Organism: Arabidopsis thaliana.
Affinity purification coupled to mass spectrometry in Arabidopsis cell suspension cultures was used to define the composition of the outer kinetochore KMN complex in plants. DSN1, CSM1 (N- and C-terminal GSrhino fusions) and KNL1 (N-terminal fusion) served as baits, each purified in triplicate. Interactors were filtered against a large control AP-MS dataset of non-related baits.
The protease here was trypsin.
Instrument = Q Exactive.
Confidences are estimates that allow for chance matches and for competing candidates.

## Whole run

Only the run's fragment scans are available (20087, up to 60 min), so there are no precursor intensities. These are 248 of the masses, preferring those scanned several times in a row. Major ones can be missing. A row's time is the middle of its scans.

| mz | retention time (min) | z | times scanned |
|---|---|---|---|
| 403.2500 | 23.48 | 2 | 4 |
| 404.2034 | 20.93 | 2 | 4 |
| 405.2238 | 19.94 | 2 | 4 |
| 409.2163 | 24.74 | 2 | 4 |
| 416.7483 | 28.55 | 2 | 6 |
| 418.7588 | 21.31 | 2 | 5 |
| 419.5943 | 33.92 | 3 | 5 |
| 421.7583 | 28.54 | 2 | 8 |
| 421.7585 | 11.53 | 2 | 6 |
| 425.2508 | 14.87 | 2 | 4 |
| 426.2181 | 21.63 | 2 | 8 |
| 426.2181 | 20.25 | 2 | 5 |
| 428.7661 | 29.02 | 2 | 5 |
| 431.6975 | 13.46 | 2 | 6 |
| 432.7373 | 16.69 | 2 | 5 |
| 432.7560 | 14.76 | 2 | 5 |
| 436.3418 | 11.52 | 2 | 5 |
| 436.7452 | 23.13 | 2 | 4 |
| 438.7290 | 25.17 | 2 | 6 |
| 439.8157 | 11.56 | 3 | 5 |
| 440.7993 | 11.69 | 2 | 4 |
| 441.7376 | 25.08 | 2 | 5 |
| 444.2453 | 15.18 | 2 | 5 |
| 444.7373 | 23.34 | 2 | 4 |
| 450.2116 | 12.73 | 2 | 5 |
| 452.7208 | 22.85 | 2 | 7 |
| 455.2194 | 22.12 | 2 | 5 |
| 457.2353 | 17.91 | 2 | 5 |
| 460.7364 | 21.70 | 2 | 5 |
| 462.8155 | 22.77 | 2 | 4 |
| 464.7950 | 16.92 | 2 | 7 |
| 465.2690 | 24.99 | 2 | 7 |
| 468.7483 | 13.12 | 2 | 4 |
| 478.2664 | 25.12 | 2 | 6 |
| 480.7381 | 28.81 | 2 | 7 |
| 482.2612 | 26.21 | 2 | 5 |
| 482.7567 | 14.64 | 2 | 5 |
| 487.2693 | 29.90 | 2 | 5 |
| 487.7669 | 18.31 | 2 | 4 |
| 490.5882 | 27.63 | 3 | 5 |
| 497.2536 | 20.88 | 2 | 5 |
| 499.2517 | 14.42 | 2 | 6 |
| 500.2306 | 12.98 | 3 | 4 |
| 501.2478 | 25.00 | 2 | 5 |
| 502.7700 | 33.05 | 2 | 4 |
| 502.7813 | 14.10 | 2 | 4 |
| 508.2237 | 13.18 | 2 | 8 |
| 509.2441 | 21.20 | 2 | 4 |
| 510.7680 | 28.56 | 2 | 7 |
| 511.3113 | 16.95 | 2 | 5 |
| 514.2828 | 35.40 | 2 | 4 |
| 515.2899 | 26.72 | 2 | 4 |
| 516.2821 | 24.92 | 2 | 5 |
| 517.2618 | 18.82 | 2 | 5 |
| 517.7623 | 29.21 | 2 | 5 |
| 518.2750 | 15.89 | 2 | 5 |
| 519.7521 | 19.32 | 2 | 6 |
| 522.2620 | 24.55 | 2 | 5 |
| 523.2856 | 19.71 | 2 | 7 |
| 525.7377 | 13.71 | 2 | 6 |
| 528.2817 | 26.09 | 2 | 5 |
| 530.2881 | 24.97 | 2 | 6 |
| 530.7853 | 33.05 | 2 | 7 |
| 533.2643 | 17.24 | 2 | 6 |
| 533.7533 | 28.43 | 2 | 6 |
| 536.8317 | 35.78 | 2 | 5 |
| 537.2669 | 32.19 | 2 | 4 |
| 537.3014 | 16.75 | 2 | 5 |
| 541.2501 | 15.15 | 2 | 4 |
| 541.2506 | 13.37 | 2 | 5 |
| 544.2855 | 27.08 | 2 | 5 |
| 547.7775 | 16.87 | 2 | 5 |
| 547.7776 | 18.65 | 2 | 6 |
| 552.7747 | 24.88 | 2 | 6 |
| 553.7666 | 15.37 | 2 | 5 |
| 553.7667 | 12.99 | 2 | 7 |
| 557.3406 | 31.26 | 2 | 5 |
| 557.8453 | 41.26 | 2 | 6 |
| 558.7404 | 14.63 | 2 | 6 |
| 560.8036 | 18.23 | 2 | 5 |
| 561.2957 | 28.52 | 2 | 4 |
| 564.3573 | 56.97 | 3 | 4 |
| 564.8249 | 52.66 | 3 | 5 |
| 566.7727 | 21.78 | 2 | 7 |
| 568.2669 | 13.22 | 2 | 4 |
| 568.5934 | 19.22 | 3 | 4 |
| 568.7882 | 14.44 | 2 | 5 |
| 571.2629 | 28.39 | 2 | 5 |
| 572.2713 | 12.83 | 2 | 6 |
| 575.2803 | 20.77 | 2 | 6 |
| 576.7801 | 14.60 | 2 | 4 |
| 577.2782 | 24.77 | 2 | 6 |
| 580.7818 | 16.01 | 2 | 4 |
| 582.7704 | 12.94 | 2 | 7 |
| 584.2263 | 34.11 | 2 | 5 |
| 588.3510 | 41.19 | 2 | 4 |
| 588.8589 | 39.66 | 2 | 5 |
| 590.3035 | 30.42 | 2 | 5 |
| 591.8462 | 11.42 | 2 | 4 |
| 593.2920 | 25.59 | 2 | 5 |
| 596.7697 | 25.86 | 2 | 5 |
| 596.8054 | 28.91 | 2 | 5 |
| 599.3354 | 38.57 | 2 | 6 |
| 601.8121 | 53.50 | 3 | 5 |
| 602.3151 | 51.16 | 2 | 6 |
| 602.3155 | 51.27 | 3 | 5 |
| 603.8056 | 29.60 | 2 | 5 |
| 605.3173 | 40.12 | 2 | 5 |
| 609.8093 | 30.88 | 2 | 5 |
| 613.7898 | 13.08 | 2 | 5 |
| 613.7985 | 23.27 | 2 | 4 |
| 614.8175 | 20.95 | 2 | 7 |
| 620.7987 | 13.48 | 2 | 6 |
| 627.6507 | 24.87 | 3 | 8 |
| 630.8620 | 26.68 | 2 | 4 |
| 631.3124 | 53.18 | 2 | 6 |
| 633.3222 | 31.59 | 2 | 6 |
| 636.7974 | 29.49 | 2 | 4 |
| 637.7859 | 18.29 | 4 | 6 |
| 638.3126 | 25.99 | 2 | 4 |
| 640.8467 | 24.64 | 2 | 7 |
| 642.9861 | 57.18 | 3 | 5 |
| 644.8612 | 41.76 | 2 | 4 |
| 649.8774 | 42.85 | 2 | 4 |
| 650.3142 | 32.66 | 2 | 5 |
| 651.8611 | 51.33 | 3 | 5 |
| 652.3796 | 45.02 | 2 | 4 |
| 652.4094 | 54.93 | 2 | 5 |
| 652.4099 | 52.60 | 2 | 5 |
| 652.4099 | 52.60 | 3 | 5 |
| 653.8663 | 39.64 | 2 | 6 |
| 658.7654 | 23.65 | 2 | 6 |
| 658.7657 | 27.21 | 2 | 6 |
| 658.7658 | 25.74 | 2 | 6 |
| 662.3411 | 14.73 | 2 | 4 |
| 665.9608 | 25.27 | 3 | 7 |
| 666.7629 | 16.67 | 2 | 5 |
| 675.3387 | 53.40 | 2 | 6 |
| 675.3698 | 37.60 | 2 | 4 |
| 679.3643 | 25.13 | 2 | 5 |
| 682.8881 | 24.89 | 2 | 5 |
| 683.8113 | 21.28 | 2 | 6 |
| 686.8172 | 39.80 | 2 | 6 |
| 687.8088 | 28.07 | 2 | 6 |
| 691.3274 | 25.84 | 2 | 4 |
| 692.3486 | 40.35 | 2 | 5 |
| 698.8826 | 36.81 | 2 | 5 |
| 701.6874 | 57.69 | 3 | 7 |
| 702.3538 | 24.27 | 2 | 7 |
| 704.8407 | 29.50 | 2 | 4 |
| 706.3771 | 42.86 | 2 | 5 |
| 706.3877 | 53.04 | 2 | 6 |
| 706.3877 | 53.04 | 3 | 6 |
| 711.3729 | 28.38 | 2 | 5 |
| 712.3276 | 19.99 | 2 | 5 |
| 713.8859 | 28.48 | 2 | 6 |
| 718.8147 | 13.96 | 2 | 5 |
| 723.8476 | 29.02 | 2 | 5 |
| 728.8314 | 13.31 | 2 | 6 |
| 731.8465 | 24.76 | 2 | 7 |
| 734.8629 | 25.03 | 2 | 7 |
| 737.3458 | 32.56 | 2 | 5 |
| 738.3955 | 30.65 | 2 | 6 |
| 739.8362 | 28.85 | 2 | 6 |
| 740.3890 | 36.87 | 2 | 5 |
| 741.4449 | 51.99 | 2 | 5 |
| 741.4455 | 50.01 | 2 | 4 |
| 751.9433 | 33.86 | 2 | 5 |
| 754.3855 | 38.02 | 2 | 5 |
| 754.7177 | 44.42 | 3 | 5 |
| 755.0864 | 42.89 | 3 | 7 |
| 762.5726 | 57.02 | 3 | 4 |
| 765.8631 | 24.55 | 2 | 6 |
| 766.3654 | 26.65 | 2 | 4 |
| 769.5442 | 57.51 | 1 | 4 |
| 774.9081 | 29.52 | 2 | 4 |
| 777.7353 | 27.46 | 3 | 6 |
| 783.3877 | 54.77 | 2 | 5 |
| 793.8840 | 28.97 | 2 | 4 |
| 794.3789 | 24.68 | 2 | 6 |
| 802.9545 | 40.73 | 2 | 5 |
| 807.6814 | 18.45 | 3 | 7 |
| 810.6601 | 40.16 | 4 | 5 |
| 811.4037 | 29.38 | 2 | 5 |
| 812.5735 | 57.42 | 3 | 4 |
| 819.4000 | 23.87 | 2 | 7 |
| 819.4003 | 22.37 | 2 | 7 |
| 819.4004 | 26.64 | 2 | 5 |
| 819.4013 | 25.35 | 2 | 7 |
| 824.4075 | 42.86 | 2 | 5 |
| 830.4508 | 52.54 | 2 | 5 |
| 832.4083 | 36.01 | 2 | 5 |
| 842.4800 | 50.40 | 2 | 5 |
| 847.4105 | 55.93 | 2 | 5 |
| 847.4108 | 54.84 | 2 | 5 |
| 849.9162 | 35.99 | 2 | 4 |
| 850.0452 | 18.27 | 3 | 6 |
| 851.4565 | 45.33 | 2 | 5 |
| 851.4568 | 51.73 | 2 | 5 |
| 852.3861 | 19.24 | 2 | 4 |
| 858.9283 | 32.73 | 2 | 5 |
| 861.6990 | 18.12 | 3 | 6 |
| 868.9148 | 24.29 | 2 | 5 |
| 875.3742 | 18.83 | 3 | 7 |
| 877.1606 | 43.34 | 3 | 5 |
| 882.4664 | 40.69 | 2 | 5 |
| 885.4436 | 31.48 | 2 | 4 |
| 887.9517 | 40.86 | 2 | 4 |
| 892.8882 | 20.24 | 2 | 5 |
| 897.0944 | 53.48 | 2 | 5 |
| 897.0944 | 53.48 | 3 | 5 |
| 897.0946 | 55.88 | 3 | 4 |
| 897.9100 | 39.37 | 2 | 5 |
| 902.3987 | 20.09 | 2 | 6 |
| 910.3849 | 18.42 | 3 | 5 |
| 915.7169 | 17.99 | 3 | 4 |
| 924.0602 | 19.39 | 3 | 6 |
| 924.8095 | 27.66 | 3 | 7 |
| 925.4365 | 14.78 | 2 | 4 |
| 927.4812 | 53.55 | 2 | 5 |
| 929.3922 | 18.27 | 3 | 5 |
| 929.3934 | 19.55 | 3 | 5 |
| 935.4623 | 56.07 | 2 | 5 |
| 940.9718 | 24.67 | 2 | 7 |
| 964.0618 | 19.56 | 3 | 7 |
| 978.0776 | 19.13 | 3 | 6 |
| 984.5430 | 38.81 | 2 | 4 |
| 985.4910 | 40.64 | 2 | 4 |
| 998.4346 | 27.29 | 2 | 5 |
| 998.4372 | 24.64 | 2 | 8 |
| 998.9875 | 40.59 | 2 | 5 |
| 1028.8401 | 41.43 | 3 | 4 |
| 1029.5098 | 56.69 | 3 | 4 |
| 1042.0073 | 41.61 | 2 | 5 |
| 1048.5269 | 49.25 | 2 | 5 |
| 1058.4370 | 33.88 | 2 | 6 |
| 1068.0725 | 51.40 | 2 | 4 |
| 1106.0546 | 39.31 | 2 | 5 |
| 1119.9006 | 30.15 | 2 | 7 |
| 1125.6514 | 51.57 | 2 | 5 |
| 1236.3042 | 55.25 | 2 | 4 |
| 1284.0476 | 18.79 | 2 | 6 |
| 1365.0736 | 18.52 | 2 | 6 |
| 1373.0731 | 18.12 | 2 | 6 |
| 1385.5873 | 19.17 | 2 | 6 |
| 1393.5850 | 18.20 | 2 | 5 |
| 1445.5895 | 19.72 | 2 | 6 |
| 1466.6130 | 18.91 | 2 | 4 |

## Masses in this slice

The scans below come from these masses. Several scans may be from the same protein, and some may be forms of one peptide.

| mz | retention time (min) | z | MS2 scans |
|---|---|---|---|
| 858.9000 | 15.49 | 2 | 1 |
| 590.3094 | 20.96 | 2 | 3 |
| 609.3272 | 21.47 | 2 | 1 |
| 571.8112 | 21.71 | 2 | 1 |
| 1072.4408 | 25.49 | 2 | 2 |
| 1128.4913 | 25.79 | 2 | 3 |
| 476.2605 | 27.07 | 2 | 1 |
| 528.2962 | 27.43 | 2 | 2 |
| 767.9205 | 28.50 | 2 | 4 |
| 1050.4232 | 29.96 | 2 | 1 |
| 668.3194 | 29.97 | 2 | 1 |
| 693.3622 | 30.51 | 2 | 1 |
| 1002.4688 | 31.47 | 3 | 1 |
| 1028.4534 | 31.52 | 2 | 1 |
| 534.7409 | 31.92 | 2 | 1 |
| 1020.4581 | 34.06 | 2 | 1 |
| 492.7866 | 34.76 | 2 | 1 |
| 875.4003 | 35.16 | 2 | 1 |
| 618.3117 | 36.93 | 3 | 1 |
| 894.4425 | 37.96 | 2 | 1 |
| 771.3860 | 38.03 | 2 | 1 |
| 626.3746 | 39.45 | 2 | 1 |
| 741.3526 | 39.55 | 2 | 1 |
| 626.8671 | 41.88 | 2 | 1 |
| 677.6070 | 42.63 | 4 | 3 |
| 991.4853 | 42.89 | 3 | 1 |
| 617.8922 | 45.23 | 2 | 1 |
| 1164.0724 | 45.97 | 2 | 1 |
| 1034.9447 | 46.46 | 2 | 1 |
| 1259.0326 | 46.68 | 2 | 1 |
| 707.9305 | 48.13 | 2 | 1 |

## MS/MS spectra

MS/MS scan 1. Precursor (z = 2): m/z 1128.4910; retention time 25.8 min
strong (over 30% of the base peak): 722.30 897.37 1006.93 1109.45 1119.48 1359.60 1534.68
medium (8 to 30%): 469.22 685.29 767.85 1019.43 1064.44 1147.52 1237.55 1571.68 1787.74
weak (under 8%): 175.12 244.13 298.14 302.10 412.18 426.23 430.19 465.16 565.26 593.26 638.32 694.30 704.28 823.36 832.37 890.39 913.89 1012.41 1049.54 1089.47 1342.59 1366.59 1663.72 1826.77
Peak assignments:
y1 +R 175.12
y3 +YM 469.22
y5 +TD 685.29
y7 +PD 897.37
y8 +D 1012.41
y9 +P 1109.45
y10 +K 1237.55
y11 +E 1366.59
y13 +PA 1534.68
y13++ 767.85
y14 +E 1663.72
y14++ 832.37
y15 +Y 1826.77
y15++ 913.89
y17++ +GE 1006.93
y18++ +D 1064.44
b2 +KD 244.13
b4 +GE 430.19
b5 +Y 593.26
b6 +E 722.30
b8 +PA 890.39
b9 +E 1019.43
b10 +K 1147.52
b12 +PD 1359.60
b14 +PD 1571.68
b16 +TD 1787.74
y14-H2O++ 823.36
b4-H2O 412.18
b6-H2O 704.28
b10-H2O++ 565.26
b12-NH3 1342.59
a6 694.30
p-H2O++ 1119.48
internal-EPA 298.14
internal-DGE 302.10
internal-PAEK 426.23
internal-DGEY 465.16
Possible identities: {"KDGEYEPAEKPDPDTDYMR": "confident, 99%"}

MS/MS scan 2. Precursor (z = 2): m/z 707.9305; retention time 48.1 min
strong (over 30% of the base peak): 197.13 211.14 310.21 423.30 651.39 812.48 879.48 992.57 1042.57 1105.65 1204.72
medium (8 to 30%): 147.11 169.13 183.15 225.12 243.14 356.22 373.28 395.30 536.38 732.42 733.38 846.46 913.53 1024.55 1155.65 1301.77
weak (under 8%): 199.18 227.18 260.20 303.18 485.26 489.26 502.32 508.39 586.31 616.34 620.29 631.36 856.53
Peak assignments:
y1 +K 147.11
y2 +L 260.20
y3 +L 373.28
y4 +E 502.32
y5 +E 631.36
y6 +T 732.42
y7 +F 879.48
y8 +I 992.57
y9 +I 1105.65
y10 +V 1204.72
y11 +P 1301.77
y11++ 651.39
b2 +LP 211.14
b3 +V 310.21
b4 +I 423.30
b5 +I 536.38
a2 183.15
a4 395.30
a5 508.39
internal-PV-CO 169.13
internal-PV 197.13
internal-II-CO 199.18
internal-EL-H2O 225.12
internal-II 227.18
internal-EL 243.14
internal-ELL 356.22
internal-EELL 485.26
Possible identities: {"LPVIIFTEELLK": "confident, 99%"}

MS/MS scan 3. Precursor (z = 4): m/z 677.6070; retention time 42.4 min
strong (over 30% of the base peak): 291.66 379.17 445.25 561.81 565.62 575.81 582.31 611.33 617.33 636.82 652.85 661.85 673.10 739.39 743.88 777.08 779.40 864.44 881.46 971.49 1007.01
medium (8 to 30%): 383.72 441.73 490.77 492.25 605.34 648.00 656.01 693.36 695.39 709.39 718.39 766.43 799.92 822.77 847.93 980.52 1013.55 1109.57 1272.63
Peak assignments:
y5 445.25
y6 +H 582.31
y6++ 291.66
y7 +L 695.39
y8 +A 766.43
y8++ 383.72
y9 +D 881.46
y10 +V 980.52
y10++ 490.77
y11 +E 1109.57
y12 +Y 1272.63
y12++ 636.82
y13++ +I 693.36
y14++ +T 743.88
y15++ +A 779.40
y16++ +H 847.93
y16+++ 565.62
y19+++ +GTL 656.01
y21+++ +LH 739.39
y22+++ +L 777.08
y23+++ +H 822.77
y23++++ 617.33
b3 +(+42.01)-AQH 379.17
b4 +L 492.25
b5 +L 605.34
b9 1013.55
b10++ +H 575.81
b11++ +A 611.33
b12++ +T 661.85
b13++ +I 718.39
b14++ +Y 799.92
b15++ +E 864.44
b17++ +VD 971.49
b17+++ 648.00
b18++ +A 1007.01
b8-H2O++ 441.73
b12-H2O++ 652.85
p-H2O++++ 673.10
Possible identities: {"(+42.01)-AQHLLHGTLHATIYEVDALHGGGVR": "confident, 99%"}

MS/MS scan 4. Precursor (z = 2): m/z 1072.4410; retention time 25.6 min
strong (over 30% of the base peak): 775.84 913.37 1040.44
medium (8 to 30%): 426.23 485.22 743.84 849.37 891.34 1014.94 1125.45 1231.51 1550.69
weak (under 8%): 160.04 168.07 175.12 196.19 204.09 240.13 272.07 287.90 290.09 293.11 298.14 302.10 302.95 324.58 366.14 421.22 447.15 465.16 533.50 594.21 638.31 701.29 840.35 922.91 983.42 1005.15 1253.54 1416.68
Peak assignments:
y1 +R 175.12
y3 +YM(+15.99) 485.22
y5 +TD 701.29
y7 +PD 913.37
y9 +PD 1125.45
y10 +K 1253.54
y13 +PAE 1550.69
y13++ 775.84
y14++ +E 840.35
y17++ +GEY 1014.94
b3 +DGE 302.10
b4 +Y 465.16
b5 +E 594.21
b8 +PAE 891.34
b11 +KPD 1231.51
y7-CH4SO 849.37
y13-CH4SO++ 743.84
b4-H2O 447.15
p-CH4SO++ 1040.44
internal-EY 293.11
internal-EPA 298.14
internal-PAEK 426.23
internal-PAEKPD 638.31
Possible identities: {"DGEYEPAEKPDPDTDYM(+15.99)R": "confident, 99%"}

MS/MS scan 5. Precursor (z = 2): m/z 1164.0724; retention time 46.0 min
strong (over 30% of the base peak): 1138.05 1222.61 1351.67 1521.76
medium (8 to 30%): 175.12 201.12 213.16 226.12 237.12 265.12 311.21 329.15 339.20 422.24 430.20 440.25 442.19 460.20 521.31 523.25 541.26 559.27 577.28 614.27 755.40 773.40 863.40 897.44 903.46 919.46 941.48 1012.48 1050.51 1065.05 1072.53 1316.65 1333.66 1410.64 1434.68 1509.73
Peak assignments:
y9 1012.48
y11 +PI 1222.61
y12 +E 1351.67
y14 +GI 1521.76
b2 +LV 213.16
b8 863.40
y12-H2O 1333.66
Possible identities: {"LVFETTDGIEPITSFNDMGIK": "fairly confident, 90%"}

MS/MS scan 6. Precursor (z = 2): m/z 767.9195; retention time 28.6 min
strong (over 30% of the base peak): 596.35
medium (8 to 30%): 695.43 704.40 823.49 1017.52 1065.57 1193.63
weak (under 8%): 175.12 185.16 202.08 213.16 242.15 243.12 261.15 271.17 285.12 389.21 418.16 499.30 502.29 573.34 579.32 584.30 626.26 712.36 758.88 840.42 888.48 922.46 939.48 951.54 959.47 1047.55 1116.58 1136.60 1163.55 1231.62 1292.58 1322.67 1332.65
Peak assignments:
y1 +R 175.12
y4 +PQV 499.30
y5 +P 596.35
y6 +V 695.43
y7 +Q 823.49
y8 +Q 951.54
y9 +N 1065.57
y10 +A 1136.60
y11 +G 1193.63
y12 +E 1322.67
b2 +VL 213.16
b6 584.30
b7 +Q 712.36
b8 +Q 840.42
b9 +V 939.48
y5-NH3 579.32
b9-NH3 922.46
b11-NH3 1116.58
a2 185.16
Possible identities: {"VLEGANQQVPPQVR": "confident, 99%"}

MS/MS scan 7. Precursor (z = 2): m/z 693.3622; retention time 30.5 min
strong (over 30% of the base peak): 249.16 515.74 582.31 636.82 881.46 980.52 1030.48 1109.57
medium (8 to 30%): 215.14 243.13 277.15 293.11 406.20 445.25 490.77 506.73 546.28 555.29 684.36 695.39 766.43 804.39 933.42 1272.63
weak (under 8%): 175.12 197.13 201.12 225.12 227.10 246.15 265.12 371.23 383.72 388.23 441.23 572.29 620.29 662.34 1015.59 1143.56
Compared with scan 3, the neutral mass is about 1321.69 Da lighter. Shared peaks include scan 3's y8, y8++, y9, y10, y10++, y11, y12 and y12++.
Peak assignments:
y1 +R 175.12
y4 +GGV 388.23
y5 +G 445.25
y6 +H 582.31
y7 +L 695.39
y8 +A 766.43
y8++ 383.72
y9 +D 881.46
y9++ 441.23
y10 +V 980.52
y10++ 490.77
y11 +E 1109.57
y11++ 555.29
y12 +Y 1272.63
y12++ 636.82
b2 +IY 277.15
b3 +E 406.20
b5 +VD 620.29
y11-H2O++ 546.28
a2 249.16
p-H2O++ 684.36
internal-YE-CO 265.12
internal-YE 293.11
Possible identities: {"IYEVDALHGGGVR": "confident, 99%"}

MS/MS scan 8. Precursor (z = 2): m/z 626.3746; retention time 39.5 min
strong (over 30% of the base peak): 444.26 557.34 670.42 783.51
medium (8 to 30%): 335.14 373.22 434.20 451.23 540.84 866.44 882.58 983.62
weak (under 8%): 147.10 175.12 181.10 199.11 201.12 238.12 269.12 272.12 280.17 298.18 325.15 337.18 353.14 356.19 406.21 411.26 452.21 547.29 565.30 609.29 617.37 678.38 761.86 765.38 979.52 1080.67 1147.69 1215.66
Peak assignments:
y1 +R 175.12
y3 +PT 373.22
y4 +A 444.26
y5 +L 557.34
y6 +I 670.42
y7 +L 783.51
y8 +V 882.58
y9 +T 983.62
y10 +P 1080.67
y10++ 540.84
b3 +NGP 269.12
y3-NH3 356.19
b4-NH3 353.14
b5-H2O 451.23
b5-NH3 452.21
b6-NH3 565.30
b7-NH3 678.38
p-H2O++ 617.37
internal-PT-H2O 181.10
internal-PT 199.11
internal-TV 201.12
internal-PTV-H2O 280.17
internal-PTV 298.18
internal-PTVL 411.26
Possible identities: {"NGPTVLILAPTR": "confident, 99%"}

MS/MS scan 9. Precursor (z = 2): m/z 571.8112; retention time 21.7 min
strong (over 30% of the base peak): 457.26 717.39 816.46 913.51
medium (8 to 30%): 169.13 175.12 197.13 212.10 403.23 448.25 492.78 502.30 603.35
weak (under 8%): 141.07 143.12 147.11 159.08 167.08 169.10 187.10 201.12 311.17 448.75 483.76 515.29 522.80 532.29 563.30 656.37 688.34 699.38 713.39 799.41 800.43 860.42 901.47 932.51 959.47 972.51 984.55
Peak assignments:
y1 +R 175.12
y3 +VE 403.23
y4 +V 502.30
y5 +T 603.35
y6 +N 717.39
y7 +V 816.46
y8 +P 913.51
y8++ 457.26
y9 +A 984.55
y9++ 492.78
b2 +AS 159.08
y6-H2O 699.38
y8-H2O++ 448.25
y8-NH3++ 448.75
b2-H2O 141.07
b3-H2O 212.10
p-NH3++ 563.30
internal-AP 169.10
internal-PV-CO 169.13
internal-PV 197.13
internal-TV 201.12
internal-PVN 311.17
Possible identities: {"ASAPVNTVVER": "confident, 99%"}

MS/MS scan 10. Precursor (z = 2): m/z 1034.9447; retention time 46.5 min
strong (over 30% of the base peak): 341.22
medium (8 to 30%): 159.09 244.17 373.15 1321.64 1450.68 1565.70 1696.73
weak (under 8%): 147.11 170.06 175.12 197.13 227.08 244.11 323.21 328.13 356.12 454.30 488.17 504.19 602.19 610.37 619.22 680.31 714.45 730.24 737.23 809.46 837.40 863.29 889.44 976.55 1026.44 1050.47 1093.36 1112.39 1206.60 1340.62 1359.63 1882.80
Peak assignments:
y1 +K 147.11
y2 +P 244.17
y3 +P 341.22
y4 +L 454.30
y6 +FL 714.45
y8 +FD 976.55
y10 +DD 1206.60
y11 +D 1321.64
y12 +E 1450.68
y13 +D 1565.70
y14 +M 1696.73
y16 +GE 1882.80
b2 +WG 244.11
b3 +E 373.15
b4 +M 504.19
b5 +D 619.22
b7 +ED 863.29
y3-H2O 323.21
p-NH3++ 1026.44
Imm-W 159.09
Possible identities: {"WGEMDEDDDFDFLLPPK": "confident, 99%"}

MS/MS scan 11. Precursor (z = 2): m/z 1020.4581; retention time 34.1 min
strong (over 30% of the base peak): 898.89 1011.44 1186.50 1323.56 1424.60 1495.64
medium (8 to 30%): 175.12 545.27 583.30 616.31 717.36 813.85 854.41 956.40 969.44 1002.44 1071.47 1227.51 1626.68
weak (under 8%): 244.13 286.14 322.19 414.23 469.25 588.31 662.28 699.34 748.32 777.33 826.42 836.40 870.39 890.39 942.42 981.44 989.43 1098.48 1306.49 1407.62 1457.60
Peak assignments:
y1 +R 175.12
y2 +F 322.19
y3 +F 469.25
y4 +N 583.30
y7 +ETE 942.42
y8 +E 1071.47
y9 +D 1186.50
y10 +H 1323.56
y10++ 662.28
y11 +T 1424.60
y12 +A 1495.64
y12++ 748.32
y13 +M 1626.68
y13++ 813.85
y14++ +L 870.39
y15++ +G 898.89
y16++ +D 956.40
b2 +KD 244.13
b4 +GL 414.23
b5 +M 545.27
b6 +A 616.31
b7 +T 717.36
b8 +H 854.41
b9 +D 969.44
b10 +E 1098.48
b11 +E 1227.51
b13 +TE 1457.60
y15-NH3++ 890.39
b7-H2O 699.34
b8-H2O 836.40
b14-H2O++ 777.33
a8 826.42
p-H2O++ 1011.44
internal-DGL 286.14
Possible identities: {"KDGLMATHDEETENFFR": "confident, 99%"}

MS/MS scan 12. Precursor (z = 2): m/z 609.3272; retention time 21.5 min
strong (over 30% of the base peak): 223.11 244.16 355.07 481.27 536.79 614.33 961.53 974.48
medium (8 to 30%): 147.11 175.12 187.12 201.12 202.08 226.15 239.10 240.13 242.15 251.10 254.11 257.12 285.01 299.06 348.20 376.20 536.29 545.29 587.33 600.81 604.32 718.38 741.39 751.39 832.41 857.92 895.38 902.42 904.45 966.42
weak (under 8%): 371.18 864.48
Peak assignments:
y1 +K 147.11
y2 +P 244.16
y6 614.33
y7 +H 751.39
y7++ 376.20
y8 +L 864.48
y9 +P 961.53
y9++ 481.27
b3 +GAQ 257.12
b6 +PLH 604.32
b10 974.48
y2-H2O 226.15
y10-NH3++ 536.79
p-NH3++ 600.81
internal-PAA 240.13
internal-PLH 348.20
internal-PAAM 371.18
internal-PLHPAA 587.33
Possible identities: {"GAQPLHPAAMPK": "confident, 99%"}

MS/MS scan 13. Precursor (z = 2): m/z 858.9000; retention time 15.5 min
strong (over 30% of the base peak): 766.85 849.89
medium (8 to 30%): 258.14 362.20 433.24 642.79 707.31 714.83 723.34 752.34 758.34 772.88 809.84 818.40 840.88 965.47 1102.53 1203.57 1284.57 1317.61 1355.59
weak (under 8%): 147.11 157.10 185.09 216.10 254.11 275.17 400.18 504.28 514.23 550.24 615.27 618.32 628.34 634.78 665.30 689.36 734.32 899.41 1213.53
Peak assignments:
y1 +K 147.11
y2 +Q 275.17
y3 +S 362.20
y4 +A 433.24
y5 +A 504.28
y6 +N 618.32
y7 +A 689.36
y8 +E 818.40
y9 +F 965.47
y10 +H 1102.53
y11 +T 1203.57
y12 +N 1317.61
y13++ +Q 723.34
y14++ +S 766.85
b2 +SP 185.09
b4 +SQ 400.18
b5 +N 514.23
b6 +T 615.27
b7 +H 752.34
b8 +F 899.41
b10++ +EA 550.24
b11 +N 1213.53
b12 +A 1284.57
b12++ 642.79
b13 +A 1355.59
y2-NH3 258.14
y13-NH3++ 714.83
y14-NH3++ 758.34
b3-H2O 254.11
b7-H2O 734.32
a2 157.10
p-H2O++ 849.89
internal-SQ 216.10
internal-PSQNTH 665.30
Possible identities: {"SPSQNTHFEANAASQK": "confident, 99%"}

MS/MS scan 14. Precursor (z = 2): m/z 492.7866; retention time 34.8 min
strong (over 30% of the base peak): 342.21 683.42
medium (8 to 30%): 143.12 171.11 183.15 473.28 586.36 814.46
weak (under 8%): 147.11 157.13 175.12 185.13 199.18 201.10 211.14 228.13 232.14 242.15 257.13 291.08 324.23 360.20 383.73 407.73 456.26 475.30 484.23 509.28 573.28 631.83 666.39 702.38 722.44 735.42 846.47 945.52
Peak assignments:
y1 +R 175.12
y2 +G 232.14
y3 +Q 360.20
y4 +L 473.28
y5 +I 586.36
y6 +P 683.42
y6++ 342.21
y7 +M 814.46
y7++ 407.73
b2 +AV 171.11
y4-NH3 456.26
y6-NH3 666.39
b7-H2O 735.42
a2 143.12
internal-PI-CO 183.15
internal-PI 211.14
internal-LQ 242.15
internal-PIL 324.23
Possible identities: {"AVMPILQGR": "confident, 99%"}

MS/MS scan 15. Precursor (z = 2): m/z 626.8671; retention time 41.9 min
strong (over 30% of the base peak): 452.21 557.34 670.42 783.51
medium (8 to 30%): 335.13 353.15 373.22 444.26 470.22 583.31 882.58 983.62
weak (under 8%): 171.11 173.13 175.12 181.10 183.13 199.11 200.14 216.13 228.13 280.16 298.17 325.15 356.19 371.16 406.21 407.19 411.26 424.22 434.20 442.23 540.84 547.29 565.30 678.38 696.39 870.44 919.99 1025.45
Against scan 8, the neutral mass is about 0.99 Da heavier. Shared peaks include that scan's y3, y4, y5, y6, y7, y8, y9 and y10++.
Peak assignments:
y1 +R 175.12
y3 +PT 373.22
y4 +A 444.26
y5 +L 557.34
y6 +I 670.42
y7 +L 783.51
y8 +V 882.58
y9 +T 983.62
y10++ +P 540.84
b4 371.16
b5 +V 470.22
b6 +L 583.31
b7 +I 696.39
y3-NH3 356.19
b4-H2O 353.15
b5-H2O 452.21
b6-H2O 565.30
b7-H2O 678.38
a5 442.23
internal-PT-CO 171.11
internal-PT-H2O 181.10
internal-PT 199.11
internal-PTV-H2O 280.16
internal-PTV 298.17
internal-PTVL 411.26
Possible identities: {"N(+0.98)GPTVLILAPTR": "confident, 99%"}

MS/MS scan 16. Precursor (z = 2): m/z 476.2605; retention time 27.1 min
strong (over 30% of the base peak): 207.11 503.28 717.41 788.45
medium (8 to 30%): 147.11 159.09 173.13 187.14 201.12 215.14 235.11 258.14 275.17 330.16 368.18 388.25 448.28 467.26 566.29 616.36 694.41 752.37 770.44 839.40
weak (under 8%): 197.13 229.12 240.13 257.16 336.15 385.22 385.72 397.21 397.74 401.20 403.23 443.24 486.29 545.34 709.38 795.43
Peak assignments:
y1 +K 147.11
y2 +Q 275.17
y3 +L 388.25
y4 +D 503.28
y5 +I 616.36
y6 +T 717.41
y7 +A 788.45
b2 +YA 235.11
b3 +T 336.15
y2-H2O 257.16
y2-NH3 258.14
y7-H2O 770.44
y7-H2O++ 385.72
a2 207.11
p-H2O++ 467.26
internal-TI-CO 187.14
internal-TI-H2O 197.13
internal-ID-CO 201.12
internal-TI 215.14
internal-ID 229.12
internal-TID 330.16
internal-TIDL 443.24
Possible identities: {"YATIDLQK": "confident, 99%"}

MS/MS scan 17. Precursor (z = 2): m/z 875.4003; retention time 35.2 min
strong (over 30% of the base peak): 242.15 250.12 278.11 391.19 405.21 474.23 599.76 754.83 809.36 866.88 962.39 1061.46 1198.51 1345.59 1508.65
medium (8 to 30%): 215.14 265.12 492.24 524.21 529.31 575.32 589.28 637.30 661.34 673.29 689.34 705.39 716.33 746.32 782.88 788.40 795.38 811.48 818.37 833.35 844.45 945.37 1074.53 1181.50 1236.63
Peak assignments:
y4 589.28
y6 +ED 833.35
y7 +E 962.39
y8 +V 1061.46
y9 +H 1198.51
y9++ 599.76
y10 +F 1345.59
y10++ 673.29
y11 +Y 1508.65
y11++ 754.83
b2 +LQ 242.15
b3 +Y 405.21
b5 +FH 689.34
b6 +V 788.40
b11++ 716.33
y7-NH3 945.37
y9-NH3 1181.50
y11-NH3++ 746.32
a5 661.34
p-NH3++ 866.88
Possible identities: {"LQYFHVEEDRNWN": "confident, 99%"}

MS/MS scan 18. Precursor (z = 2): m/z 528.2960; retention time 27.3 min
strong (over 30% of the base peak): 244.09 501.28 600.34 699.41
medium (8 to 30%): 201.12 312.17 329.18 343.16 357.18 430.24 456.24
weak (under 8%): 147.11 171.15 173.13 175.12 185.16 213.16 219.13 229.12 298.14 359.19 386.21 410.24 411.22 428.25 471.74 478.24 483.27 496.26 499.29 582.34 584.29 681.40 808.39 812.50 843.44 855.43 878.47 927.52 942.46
Peak assignments:
y1 +R 175.12
y4 +TPG 430.24
y5 +A 501.28
y6 +V 600.34
y7 +V 699.41
y8 +I 812.50
y9 +D 927.52
b3 +GAD 244.09
b4 +I 357.18
b5 +V 456.24
y3-NH3 312.17
y5-H2O 483.27
y6-H2O 582.34
y7-H2O 681.40
a4 329.18
a5 428.25
internal-IV-CO 185.16
internal-DI-CO 201.12
internal-IV 213.16
internal-DI 229.12
Possible identities: {"GADIVVATPGR": "confident, 99%"}

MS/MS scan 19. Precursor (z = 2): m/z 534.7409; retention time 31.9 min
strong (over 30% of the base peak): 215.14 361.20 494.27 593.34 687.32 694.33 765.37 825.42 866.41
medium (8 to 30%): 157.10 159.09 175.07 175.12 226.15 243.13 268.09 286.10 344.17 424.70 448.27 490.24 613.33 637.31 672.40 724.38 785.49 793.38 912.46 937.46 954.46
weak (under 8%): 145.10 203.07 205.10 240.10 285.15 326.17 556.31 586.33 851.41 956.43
Peak assignments:
y1 +R 175.12
y2 +W 361.20
y3 +E 490.24
y4 +F 637.31
y5 +G 694.33
y6 +A 765.37
y7 +T 866.41
b2 +DS 203.07
y2-NH3 344.17
y7-H2O++ 424.70
b3-H2O 286.10
a2 175.07
Imm-W 159.09
Possible identities: {"DSTAGFEWR": "confident, 99%"}
Likely also present: LETMVGVYR (2+), giving b2 243.13, y4 494.27, y5 593.34, y6 724.38, y7 825.42, y8 954.46

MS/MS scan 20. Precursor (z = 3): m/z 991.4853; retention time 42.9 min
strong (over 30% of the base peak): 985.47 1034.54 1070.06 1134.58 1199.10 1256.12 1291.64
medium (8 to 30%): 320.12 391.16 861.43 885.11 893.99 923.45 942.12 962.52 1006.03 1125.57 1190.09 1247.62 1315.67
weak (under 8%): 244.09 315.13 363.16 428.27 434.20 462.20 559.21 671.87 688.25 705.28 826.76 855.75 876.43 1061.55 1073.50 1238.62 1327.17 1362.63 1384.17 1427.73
Peak assignments:
y3 +RPR 428.27
y11++ 671.87
y15++ 893.99
y16++ +H 962.52
y17++ +S 1006.03
y18++ +G 1034.54
y19++ +A 1070.06
y20++ +E 1134.58
y21++ +E 1199.10
y22++ +N 1256.12
y23++ +A 1291.64
y24++ +A 1327.17
y24+++ 885.11
y25+++ +D 923.45
b3 +FGD 320.12
b4 +A 391.16
b5 +A 462.20
b7 +NE 705.28
y19-NH3++ 1061.55
y20-H2O++ 1125.57
y21-H2O++ 1190.09
y22-NH3++ 1247.62
b6-NH3 559.21
b7-NH3 688.25
a4 363.16
a5 434.20
p-H2O+++ 985.47
internal-NE 244.09
internal-ANE 315.13
Possible identities: {"FGDAANEEAGSHLTMVSTEEILLERPR": "fairly confident, 90%"}

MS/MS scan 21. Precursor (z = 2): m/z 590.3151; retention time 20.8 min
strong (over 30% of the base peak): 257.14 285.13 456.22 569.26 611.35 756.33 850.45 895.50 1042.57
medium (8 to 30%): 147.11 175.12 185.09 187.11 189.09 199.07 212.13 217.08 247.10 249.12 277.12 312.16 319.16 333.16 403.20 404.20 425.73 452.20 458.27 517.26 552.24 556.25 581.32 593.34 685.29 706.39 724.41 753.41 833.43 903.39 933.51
Peak assignments:
y1 +K 147.11
y3 +GD 319.16
y4 +H 456.22
y9 895.50
y10 +F 1042.57
b2 +HF 285.13
b7 724.41
b10++ +HGD 517.26
a2 257.14
Possible identities: {"HFGAVVIHGDK": "confident, 99%"}

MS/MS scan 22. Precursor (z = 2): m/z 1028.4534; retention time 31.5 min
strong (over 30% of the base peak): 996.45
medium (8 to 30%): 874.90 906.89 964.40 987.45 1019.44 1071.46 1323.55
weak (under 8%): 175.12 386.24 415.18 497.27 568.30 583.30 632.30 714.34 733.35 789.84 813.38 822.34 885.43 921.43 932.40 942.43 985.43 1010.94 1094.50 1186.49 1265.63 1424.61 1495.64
Against scan 11, this peptide measures about 15.99 Da heavier. Recurring here: that scan's y1, y4, y7, y8, y9, y10, y11 and y12. Shifted by that mass, divided by the ion's charge: that scan's b6 to 632.30, b7 to 733.35, b9 to 985.43, y15++ to 906.89, y16++ to 964.40.
Peak assignments:
y1 +R 175.12
y4 +NFF 583.30
y6 +TE 813.38
y7 +E 942.43
y8 +E 1071.46
y9 +D 1186.49
y10 +H 1323.55
y11 +T 1424.61
y12 +A 1495.64
y15++ +GLM(+15.99) 906.89
y16++ +D 964.40
b6 632.30
b7 +T 733.35
b9 +HD 985.43
b5-CH4SO 497.27
b6-CH4SO 568.30
b9-CH4SO 921.43
b16-H2O++ 932.40
p-CH4SO++ 996.45
p-H2O++ 1019.44
Possible identities: {"KDGLM(+15.99)ATHDEETENFFR": "confident, 99%"}

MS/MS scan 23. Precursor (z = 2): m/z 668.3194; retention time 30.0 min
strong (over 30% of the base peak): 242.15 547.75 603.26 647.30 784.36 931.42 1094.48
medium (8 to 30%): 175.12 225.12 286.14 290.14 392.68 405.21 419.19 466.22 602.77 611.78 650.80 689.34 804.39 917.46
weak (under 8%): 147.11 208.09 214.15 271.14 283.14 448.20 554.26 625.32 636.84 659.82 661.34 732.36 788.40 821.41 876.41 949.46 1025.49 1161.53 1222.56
Relative to scan 17, this peptide measures about 414.16 Da lighter. The peaks in common include that scan's b2, b3, b5 and b6. Moved by the same mass, divided by the ion's charge: that scan's y4 to 175.12 (y1 here), y6 to 419.19 (y3 here), y8 to 647.30 (y5 here), y9 to 784.36 (y6 here), y9++ to 392.68 (y6++ here).
Peak assignments:
y1 +R 175.12
y2 +D 290.14
y3 +E 419.19
y5 +VE 647.30
y6 +H 784.36
y6++ 392.68
y7 +F 931.42
y7++ 466.22
y8 +Y 1094.48
y8++ 547.75
y9 +Q 1222.56
y9++ 611.78
b2 +LQ 242.15
b3 +Y 405.21
b5 +FH 689.34
b6 +V 788.40
b7 +E 917.46
b9 +ED 1161.53
y9-H2O++ 602.77
y9-NH3++ 603.26
b2-NH3 225.12
a2 214.15
a5 661.34
internal-YFH 448.20
Possible identities: {"LQYFHVEEDR": "confident, 99%"}

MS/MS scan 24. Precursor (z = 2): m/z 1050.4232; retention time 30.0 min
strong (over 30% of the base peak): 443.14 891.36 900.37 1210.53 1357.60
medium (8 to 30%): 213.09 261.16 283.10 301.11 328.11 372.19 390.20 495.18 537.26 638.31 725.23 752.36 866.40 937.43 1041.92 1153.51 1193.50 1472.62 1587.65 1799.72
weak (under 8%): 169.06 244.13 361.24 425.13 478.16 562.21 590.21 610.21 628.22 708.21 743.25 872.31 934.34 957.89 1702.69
Peak assignments:
y2 +NK 261.16
y3 +E 390.20
y4 +F 537.26
y5 +T 638.31
y6 +N 752.36
y7 +N 866.40
y8 +A 937.43
y10 +TD 1153.51
y11 +G 1210.53
y12 +F 1357.60
y13 +D 1472.62
y14 +D 1587.65
y16 +PD 1799.72
y16++ 900.37
b3 +EGN 301.11
b6 +PDD 628.22
b7 +D 743.25
y2-NH3 244.13
y3-H2O 372.19
y11-NH3 1193.50
y16-H2O++ 891.36
b2-H2O 169.06
b3-H2O 283.10
b5-H2O 495.18
b6-H2O 610.21
b7-H2O 725.23
b8-H2O 872.31
internal-PD 213.09
internal-PDD 328.11
internal-PDDD 443.14
internal-PDDDF 590.21
Possible identities: {"EGNPDDDFGTDANNTFENK": "confident, 99%"}

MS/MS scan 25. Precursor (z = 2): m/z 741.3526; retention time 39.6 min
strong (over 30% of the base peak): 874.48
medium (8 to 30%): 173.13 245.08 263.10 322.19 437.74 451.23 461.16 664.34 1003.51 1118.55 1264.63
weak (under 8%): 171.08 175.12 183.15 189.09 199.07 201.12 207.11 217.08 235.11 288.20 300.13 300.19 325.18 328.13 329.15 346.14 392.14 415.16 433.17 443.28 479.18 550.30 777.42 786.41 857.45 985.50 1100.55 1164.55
Peak assignments:
y1 +R 175.12
y2 +F 322.19
y3 +E 451.23
y4 +V 550.30
y5 +N 664.34
y6 +L 777.42
y7 +P 874.48
y7++ 437.74
y8 +E 1003.51
y9 +D 1118.55
b2 +ES 217.08
b4 +FD 479.18
y7-NH3 857.45
y8-H2O 985.50
b2-H2O 199.07
b3-H2O 346.14
b4-H2O 461.16
a2 189.09
internal-SF-CO 207.11
internal-SF 235.11
internal-DE 245.08
internal-FD 263.10
internal-PLN 325.18
internal-FDE 392.14
Possible identities: {"ESFDEPLNVEFR": "fairly confident, 90%"}

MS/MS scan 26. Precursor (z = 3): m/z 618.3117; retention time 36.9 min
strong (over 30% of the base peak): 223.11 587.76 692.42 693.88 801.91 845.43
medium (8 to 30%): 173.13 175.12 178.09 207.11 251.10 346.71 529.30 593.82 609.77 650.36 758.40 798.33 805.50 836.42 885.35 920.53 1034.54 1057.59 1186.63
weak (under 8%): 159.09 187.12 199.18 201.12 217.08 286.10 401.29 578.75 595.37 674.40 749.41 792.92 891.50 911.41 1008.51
Peak assignments:
y1 +R 175.12
y3 +LL 401.29
y5 +GH 595.37
y6 +P 692.42
y6++ 346.71
y7 +L 805.50
y8 +D 920.53
y9 +H 1057.59
y9++ 529.30
y10 +E 1186.63
y10++ 593.82
y11++ +L 650.36
y12++ +S 693.88
y13++ +E 758.40
y14++ +S 801.91
y15++ +S 845.43
b2 +YS 251.10
y14-H2O++ 792.92
y15-H2O++ 836.42
a2 223.11
internal-SL-CO 173.13
internal-SL 201.12
internal-SE 217.08
Possible identities: {"YSSESLEHDLPGHLLR": "confident, 99%"}

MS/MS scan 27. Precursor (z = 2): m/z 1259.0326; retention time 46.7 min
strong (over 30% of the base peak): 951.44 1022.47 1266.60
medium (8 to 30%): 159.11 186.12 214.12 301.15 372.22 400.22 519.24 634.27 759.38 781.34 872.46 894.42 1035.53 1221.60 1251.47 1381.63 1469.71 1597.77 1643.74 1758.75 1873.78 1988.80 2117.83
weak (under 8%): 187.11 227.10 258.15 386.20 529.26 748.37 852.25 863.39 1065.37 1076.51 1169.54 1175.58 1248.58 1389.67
Peak assignments:
y4 519.24
y5 +D 634.27
y6 +F 781.34
y7 +L 894.42
y8 +G 951.44
y9 +A 1022.47
y10 +F 1169.54
y11 +P 1266.60
y12 +D 1381.63
y14 +DF 1643.74
y15 +D 1758.75
y16 +D 1873.78
y17 +D 1988.80
y18 +E 2117.83
b2 +SV 187.11
b3 +N 301.15
b4 +V 400.22
b5 +E 529.26
b11 1251.47
y2-NH3 258.15
y3-H2O 386.20
y11-H2O 1248.58
a2 159.11
a4 372.22
internal-VN-CO 186.12
internal-VN 214.12
Possible identities: {"SVNVEDDDDFDPFAGLFDDEQK": "confident, 99%"}

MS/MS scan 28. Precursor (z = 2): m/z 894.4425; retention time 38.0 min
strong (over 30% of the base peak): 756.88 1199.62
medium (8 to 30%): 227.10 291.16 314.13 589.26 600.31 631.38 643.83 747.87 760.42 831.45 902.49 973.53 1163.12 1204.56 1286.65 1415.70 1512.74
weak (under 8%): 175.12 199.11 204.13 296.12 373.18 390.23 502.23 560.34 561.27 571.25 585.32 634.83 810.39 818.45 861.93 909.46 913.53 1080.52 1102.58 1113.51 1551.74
Peak assignments:
y2 +GK 204.13
y3 +S 291.16
y4 +V 390.23
y6 +GL 560.34
y7 +A 631.38
y8 +E 760.42
y9 +A 831.45
y10 +A 902.49
y11 +A 973.53
y12 +E 1102.58
y13 +P 1199.62
y13++ 600.31
y14 +S 1286.65
y14++ 643.83
y15 +E 1415.70
y16 +P 1512.74
y16++ 756.88
b4 373.18
b5 +E 502.23
b6 +S 589.26
y14-H2O++ 634.83
y16-H2O++ 747.87
b6-H2O 571.25
a6 561.27
internal-PE-CO 199.11
internal-PE 227.10
internal-PES-H2O 296.12
internal-PES 314.13
Possible identities: {"AGFPESPEAAAEAGLVSGK": "confident, 99%"}

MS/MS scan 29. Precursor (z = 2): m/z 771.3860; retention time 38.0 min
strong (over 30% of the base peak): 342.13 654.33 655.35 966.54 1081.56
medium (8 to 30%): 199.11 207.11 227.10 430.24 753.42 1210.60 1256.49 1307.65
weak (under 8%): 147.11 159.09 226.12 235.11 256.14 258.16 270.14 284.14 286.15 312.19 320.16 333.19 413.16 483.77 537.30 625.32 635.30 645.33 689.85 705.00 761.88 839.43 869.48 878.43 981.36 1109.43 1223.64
Peak assignments:
y1 +K 147.11
y2 +W 333.19
y3 +P 430.24
y5 +PQ 655.35
y7 +TL 869.48
y8 +P 966.54
y8++ 483.77
y9 +D 1081.56
y10 +E 1210.60
y11 +P 1307.65
y11++ 654.33
y12++ +A 689.85
b2 +YA 235.11
y11-H2O++ 645.33
a2 207.11
internal-PT 199.11
internal-PQ 226.12
internal-PE 227.10
internal-PW-CO 256.14
internal-PW 284.14
internal-PTL 312.19
internal-PED 342.13
internal-APED 413.16
internal-PTLPQ 537.30
Imm-W 159.09
Possible identities: {"YAPEDPTLPQPWK": "confident, 99%"}

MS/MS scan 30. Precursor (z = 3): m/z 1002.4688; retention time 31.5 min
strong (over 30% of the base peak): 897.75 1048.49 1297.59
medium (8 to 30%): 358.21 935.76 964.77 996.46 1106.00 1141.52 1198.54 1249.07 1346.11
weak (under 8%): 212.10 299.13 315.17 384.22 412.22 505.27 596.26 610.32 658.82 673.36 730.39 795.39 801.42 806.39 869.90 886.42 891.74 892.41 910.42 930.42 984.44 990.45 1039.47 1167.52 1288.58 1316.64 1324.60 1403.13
Peak assignments:
y3 +PNK 358.21
y4 +F 505.27
y6 +PA 673.36
y7 +G 730.39
y8 +A 801.42
y13 1316.64
y13++ 658.82
y16++ +TGH 806.39
y21++ 1048.49
y22++ +D 1106.00
y23++ +A 1141.52
y24++ +N 1198.54
y25++ +T 1249.07
y26++ +P 1297.59
y27++ +P 1346.11
y29++ +GG 1403.13
y29+++ 935.76
y30+++ +S 964.77
b4 315.17
b5 +P 412.22
b7 +PT 610.32
b9 +NA 795.39
b10 +D 910.42
b28++ 1324.60
y21-H2O++ 1039.47
y26-H2O++ 1288.58
b10-H2O 892.41
b11-NH3 990.45
a5 384.22
p-H2O+++ 996.46
internal-PN 212.10
internal-SGGP 299.13
internal-PPTNAD 596.26
Possible identities: {"ISGGPPTNADPAMGQTGHGTYGHAGPAFPNK": "confident, 99%"}

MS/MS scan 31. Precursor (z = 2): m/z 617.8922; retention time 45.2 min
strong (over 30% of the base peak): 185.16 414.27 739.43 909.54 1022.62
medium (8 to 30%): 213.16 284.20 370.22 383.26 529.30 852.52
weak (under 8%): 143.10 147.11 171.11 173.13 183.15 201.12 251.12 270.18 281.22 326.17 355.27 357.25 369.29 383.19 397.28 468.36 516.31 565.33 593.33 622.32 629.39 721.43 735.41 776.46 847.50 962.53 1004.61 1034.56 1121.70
Peak assignments:
y1 +K 147.11
y3 +PI 357.25
y4 +G 414.27
y5 +D 529.30
y7 +PL 739.43
y7++ 370.22
y8 +L 852.52
y9 +G 909.54
y10 +L 1022.62
y11 +V 1121.70
b2 +IV 213.16
b4 +LG 383.26
y7-H2O 721.43
y10-H2O 1004.61
a2 185.16
a4 355.27
internal-LG 171.11
internal-VLG 270.18
internal-LGL 284.20
internal-PLD 326.17
internal-PLDG 383.19
internal-PLDGPI 593.33
Possible identities: {"IVLGLPLDGPIK": "confident, 99%"}
Likely also present: AAEDAFLDLIR (2+), giving y4 516.31, y5 629.39, y6 776.46, y7 847.50, y8 962.53

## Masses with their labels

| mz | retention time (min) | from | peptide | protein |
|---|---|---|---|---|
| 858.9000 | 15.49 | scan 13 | SPSQNTHFEANAASQK | RH40 |
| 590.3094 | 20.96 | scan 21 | HFGAVVIHGDK | RH40 |
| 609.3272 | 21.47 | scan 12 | GAQPLHPAAMPK | RH40 |
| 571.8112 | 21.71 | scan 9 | ASAPVNTVVER | UPL1 |
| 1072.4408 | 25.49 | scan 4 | DGEYEPAEKPDPDTDYM(+15.99)R | PLDALPHA1 |
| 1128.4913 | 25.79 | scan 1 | KDGEYEPAEKPDPDTDYMR | PLDALPHA1 |
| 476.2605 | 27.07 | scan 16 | YATIDLQK | PLDALPHA1 |
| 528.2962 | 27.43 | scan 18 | GADIVVATPGR | RH40 (or a close relative) |
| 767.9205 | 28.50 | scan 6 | VLEGANQQVPPQVR | RH40 |
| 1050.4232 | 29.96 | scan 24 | EGNPDDDFGTDANNTFENK | DJC72 |
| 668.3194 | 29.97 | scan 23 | LQYFHVEEDR | PLDALPHA1 |
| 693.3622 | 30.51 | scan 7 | IYEVDALHGGGVR | PLDALPHA1 |
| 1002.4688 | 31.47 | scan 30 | ISGGPPTNADPAMGQTGHGTYGHAGPAFPNK | RH40 |
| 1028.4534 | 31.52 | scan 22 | KDGLM(+15.99)ATHDEETENFFR | PLDALPHA1 (or a close relative) |
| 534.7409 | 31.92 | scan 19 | DSTAGFEWR | DJC72 |
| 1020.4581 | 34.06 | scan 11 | KDGLMATHDEETENFFR | PLDALPHA1 (or a close relative) |
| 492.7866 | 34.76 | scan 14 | AVMPILQGR | EIF4A3 |
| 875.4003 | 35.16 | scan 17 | LQYFHVEEDRNWN | PLDALPHA1 |
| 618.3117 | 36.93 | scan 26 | YSSESLEHDLPGHLLR | PLDALPHA1 (or a close relative) |
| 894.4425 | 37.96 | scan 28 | AGFPESPEAAAEAGLVSGK | PLDALPHA1 |
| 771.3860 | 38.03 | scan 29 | YAPEDPTLPQPWK | RH40 |
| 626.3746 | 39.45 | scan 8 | NGPTVLILAPTR | RH40 |
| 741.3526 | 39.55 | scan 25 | ESFDEPLNVEFR | DJC72 |
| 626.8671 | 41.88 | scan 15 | N(+0.98)GPTVLILAPTR | RH40 |
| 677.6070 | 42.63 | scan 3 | (+42.01)-AQHLLHGTLHATIYEVDALHGGGVR | PLDALPHA1 |
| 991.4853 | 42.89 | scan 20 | FGDAANEEAGSHLTMVSTEEILLERPR | Eukaryotic translation initiation factor 3 subunit G (Q9C5Y9) |
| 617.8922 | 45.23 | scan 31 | IVLGLPLDGPIK | DJC72 |
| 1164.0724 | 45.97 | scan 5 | LVFETTDGIEPITSFNDMGIK | EIF4A3 |
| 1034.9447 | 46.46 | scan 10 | WGEMDEDDDFDFLLPPK | Eukaryotic translation initiation factor 3 subunit G (Q9C5Y9) |
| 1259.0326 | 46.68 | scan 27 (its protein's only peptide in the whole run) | SVNVEDDDDFDPFAGLFDDEQK | MED26C (rests on one peptide) |
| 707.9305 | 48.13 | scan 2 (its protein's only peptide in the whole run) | LPVIIFTEELLK | AIP2 (rests on one peptide) |

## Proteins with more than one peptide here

- Scans 1, 3, 4, 7, 11, 16, 17, 22, 23, 26 and 28: 10 peptides of Phospholipase D alpha 1 (PLDALPHA1, Q38882). These scans cover residues 2-26, 51-58, 146-158, 284-300, 476-494, 631-649 and 754-769 of its 810 residues. 2 of the peptides could also come from a close relative.
- Scans 5 and 14: 2 peptides of Eukaryotic initiation factor 4A-III homolog (EIF4A3, Q94A52). These scans cover residues 23-43 and 65-73 of its 408 residues.
- Scans 6, 8, 12, 13, 15, 18, 21, 29 and 30: 8 peptides of DEAD-box ATP-dependent RNA helicase 40 (RH40, Q9SQV1). These scans cover residues 15-27, 248-263, 350-361, 365-395, 506-517, 557-567, 703-713 and 797-810 of its 1088 residues. 1 of the peptides could also come from a close relative.
- Scans 10 and 20: 2 peptides of Eukaryotic translation initiation factor 3 subunit G (Q9C5Y9). These scans cover residues 14-30 and 84-110 of its 294 residues.
- Scans 19, 24, 25 and 31: 4 peptides of Chaperone DnaJ-domain superfamily protein (DJC72, Q8L763). These scans cover residues 134-152, 169-177, 195-206 and 210-221 of its 268 residues.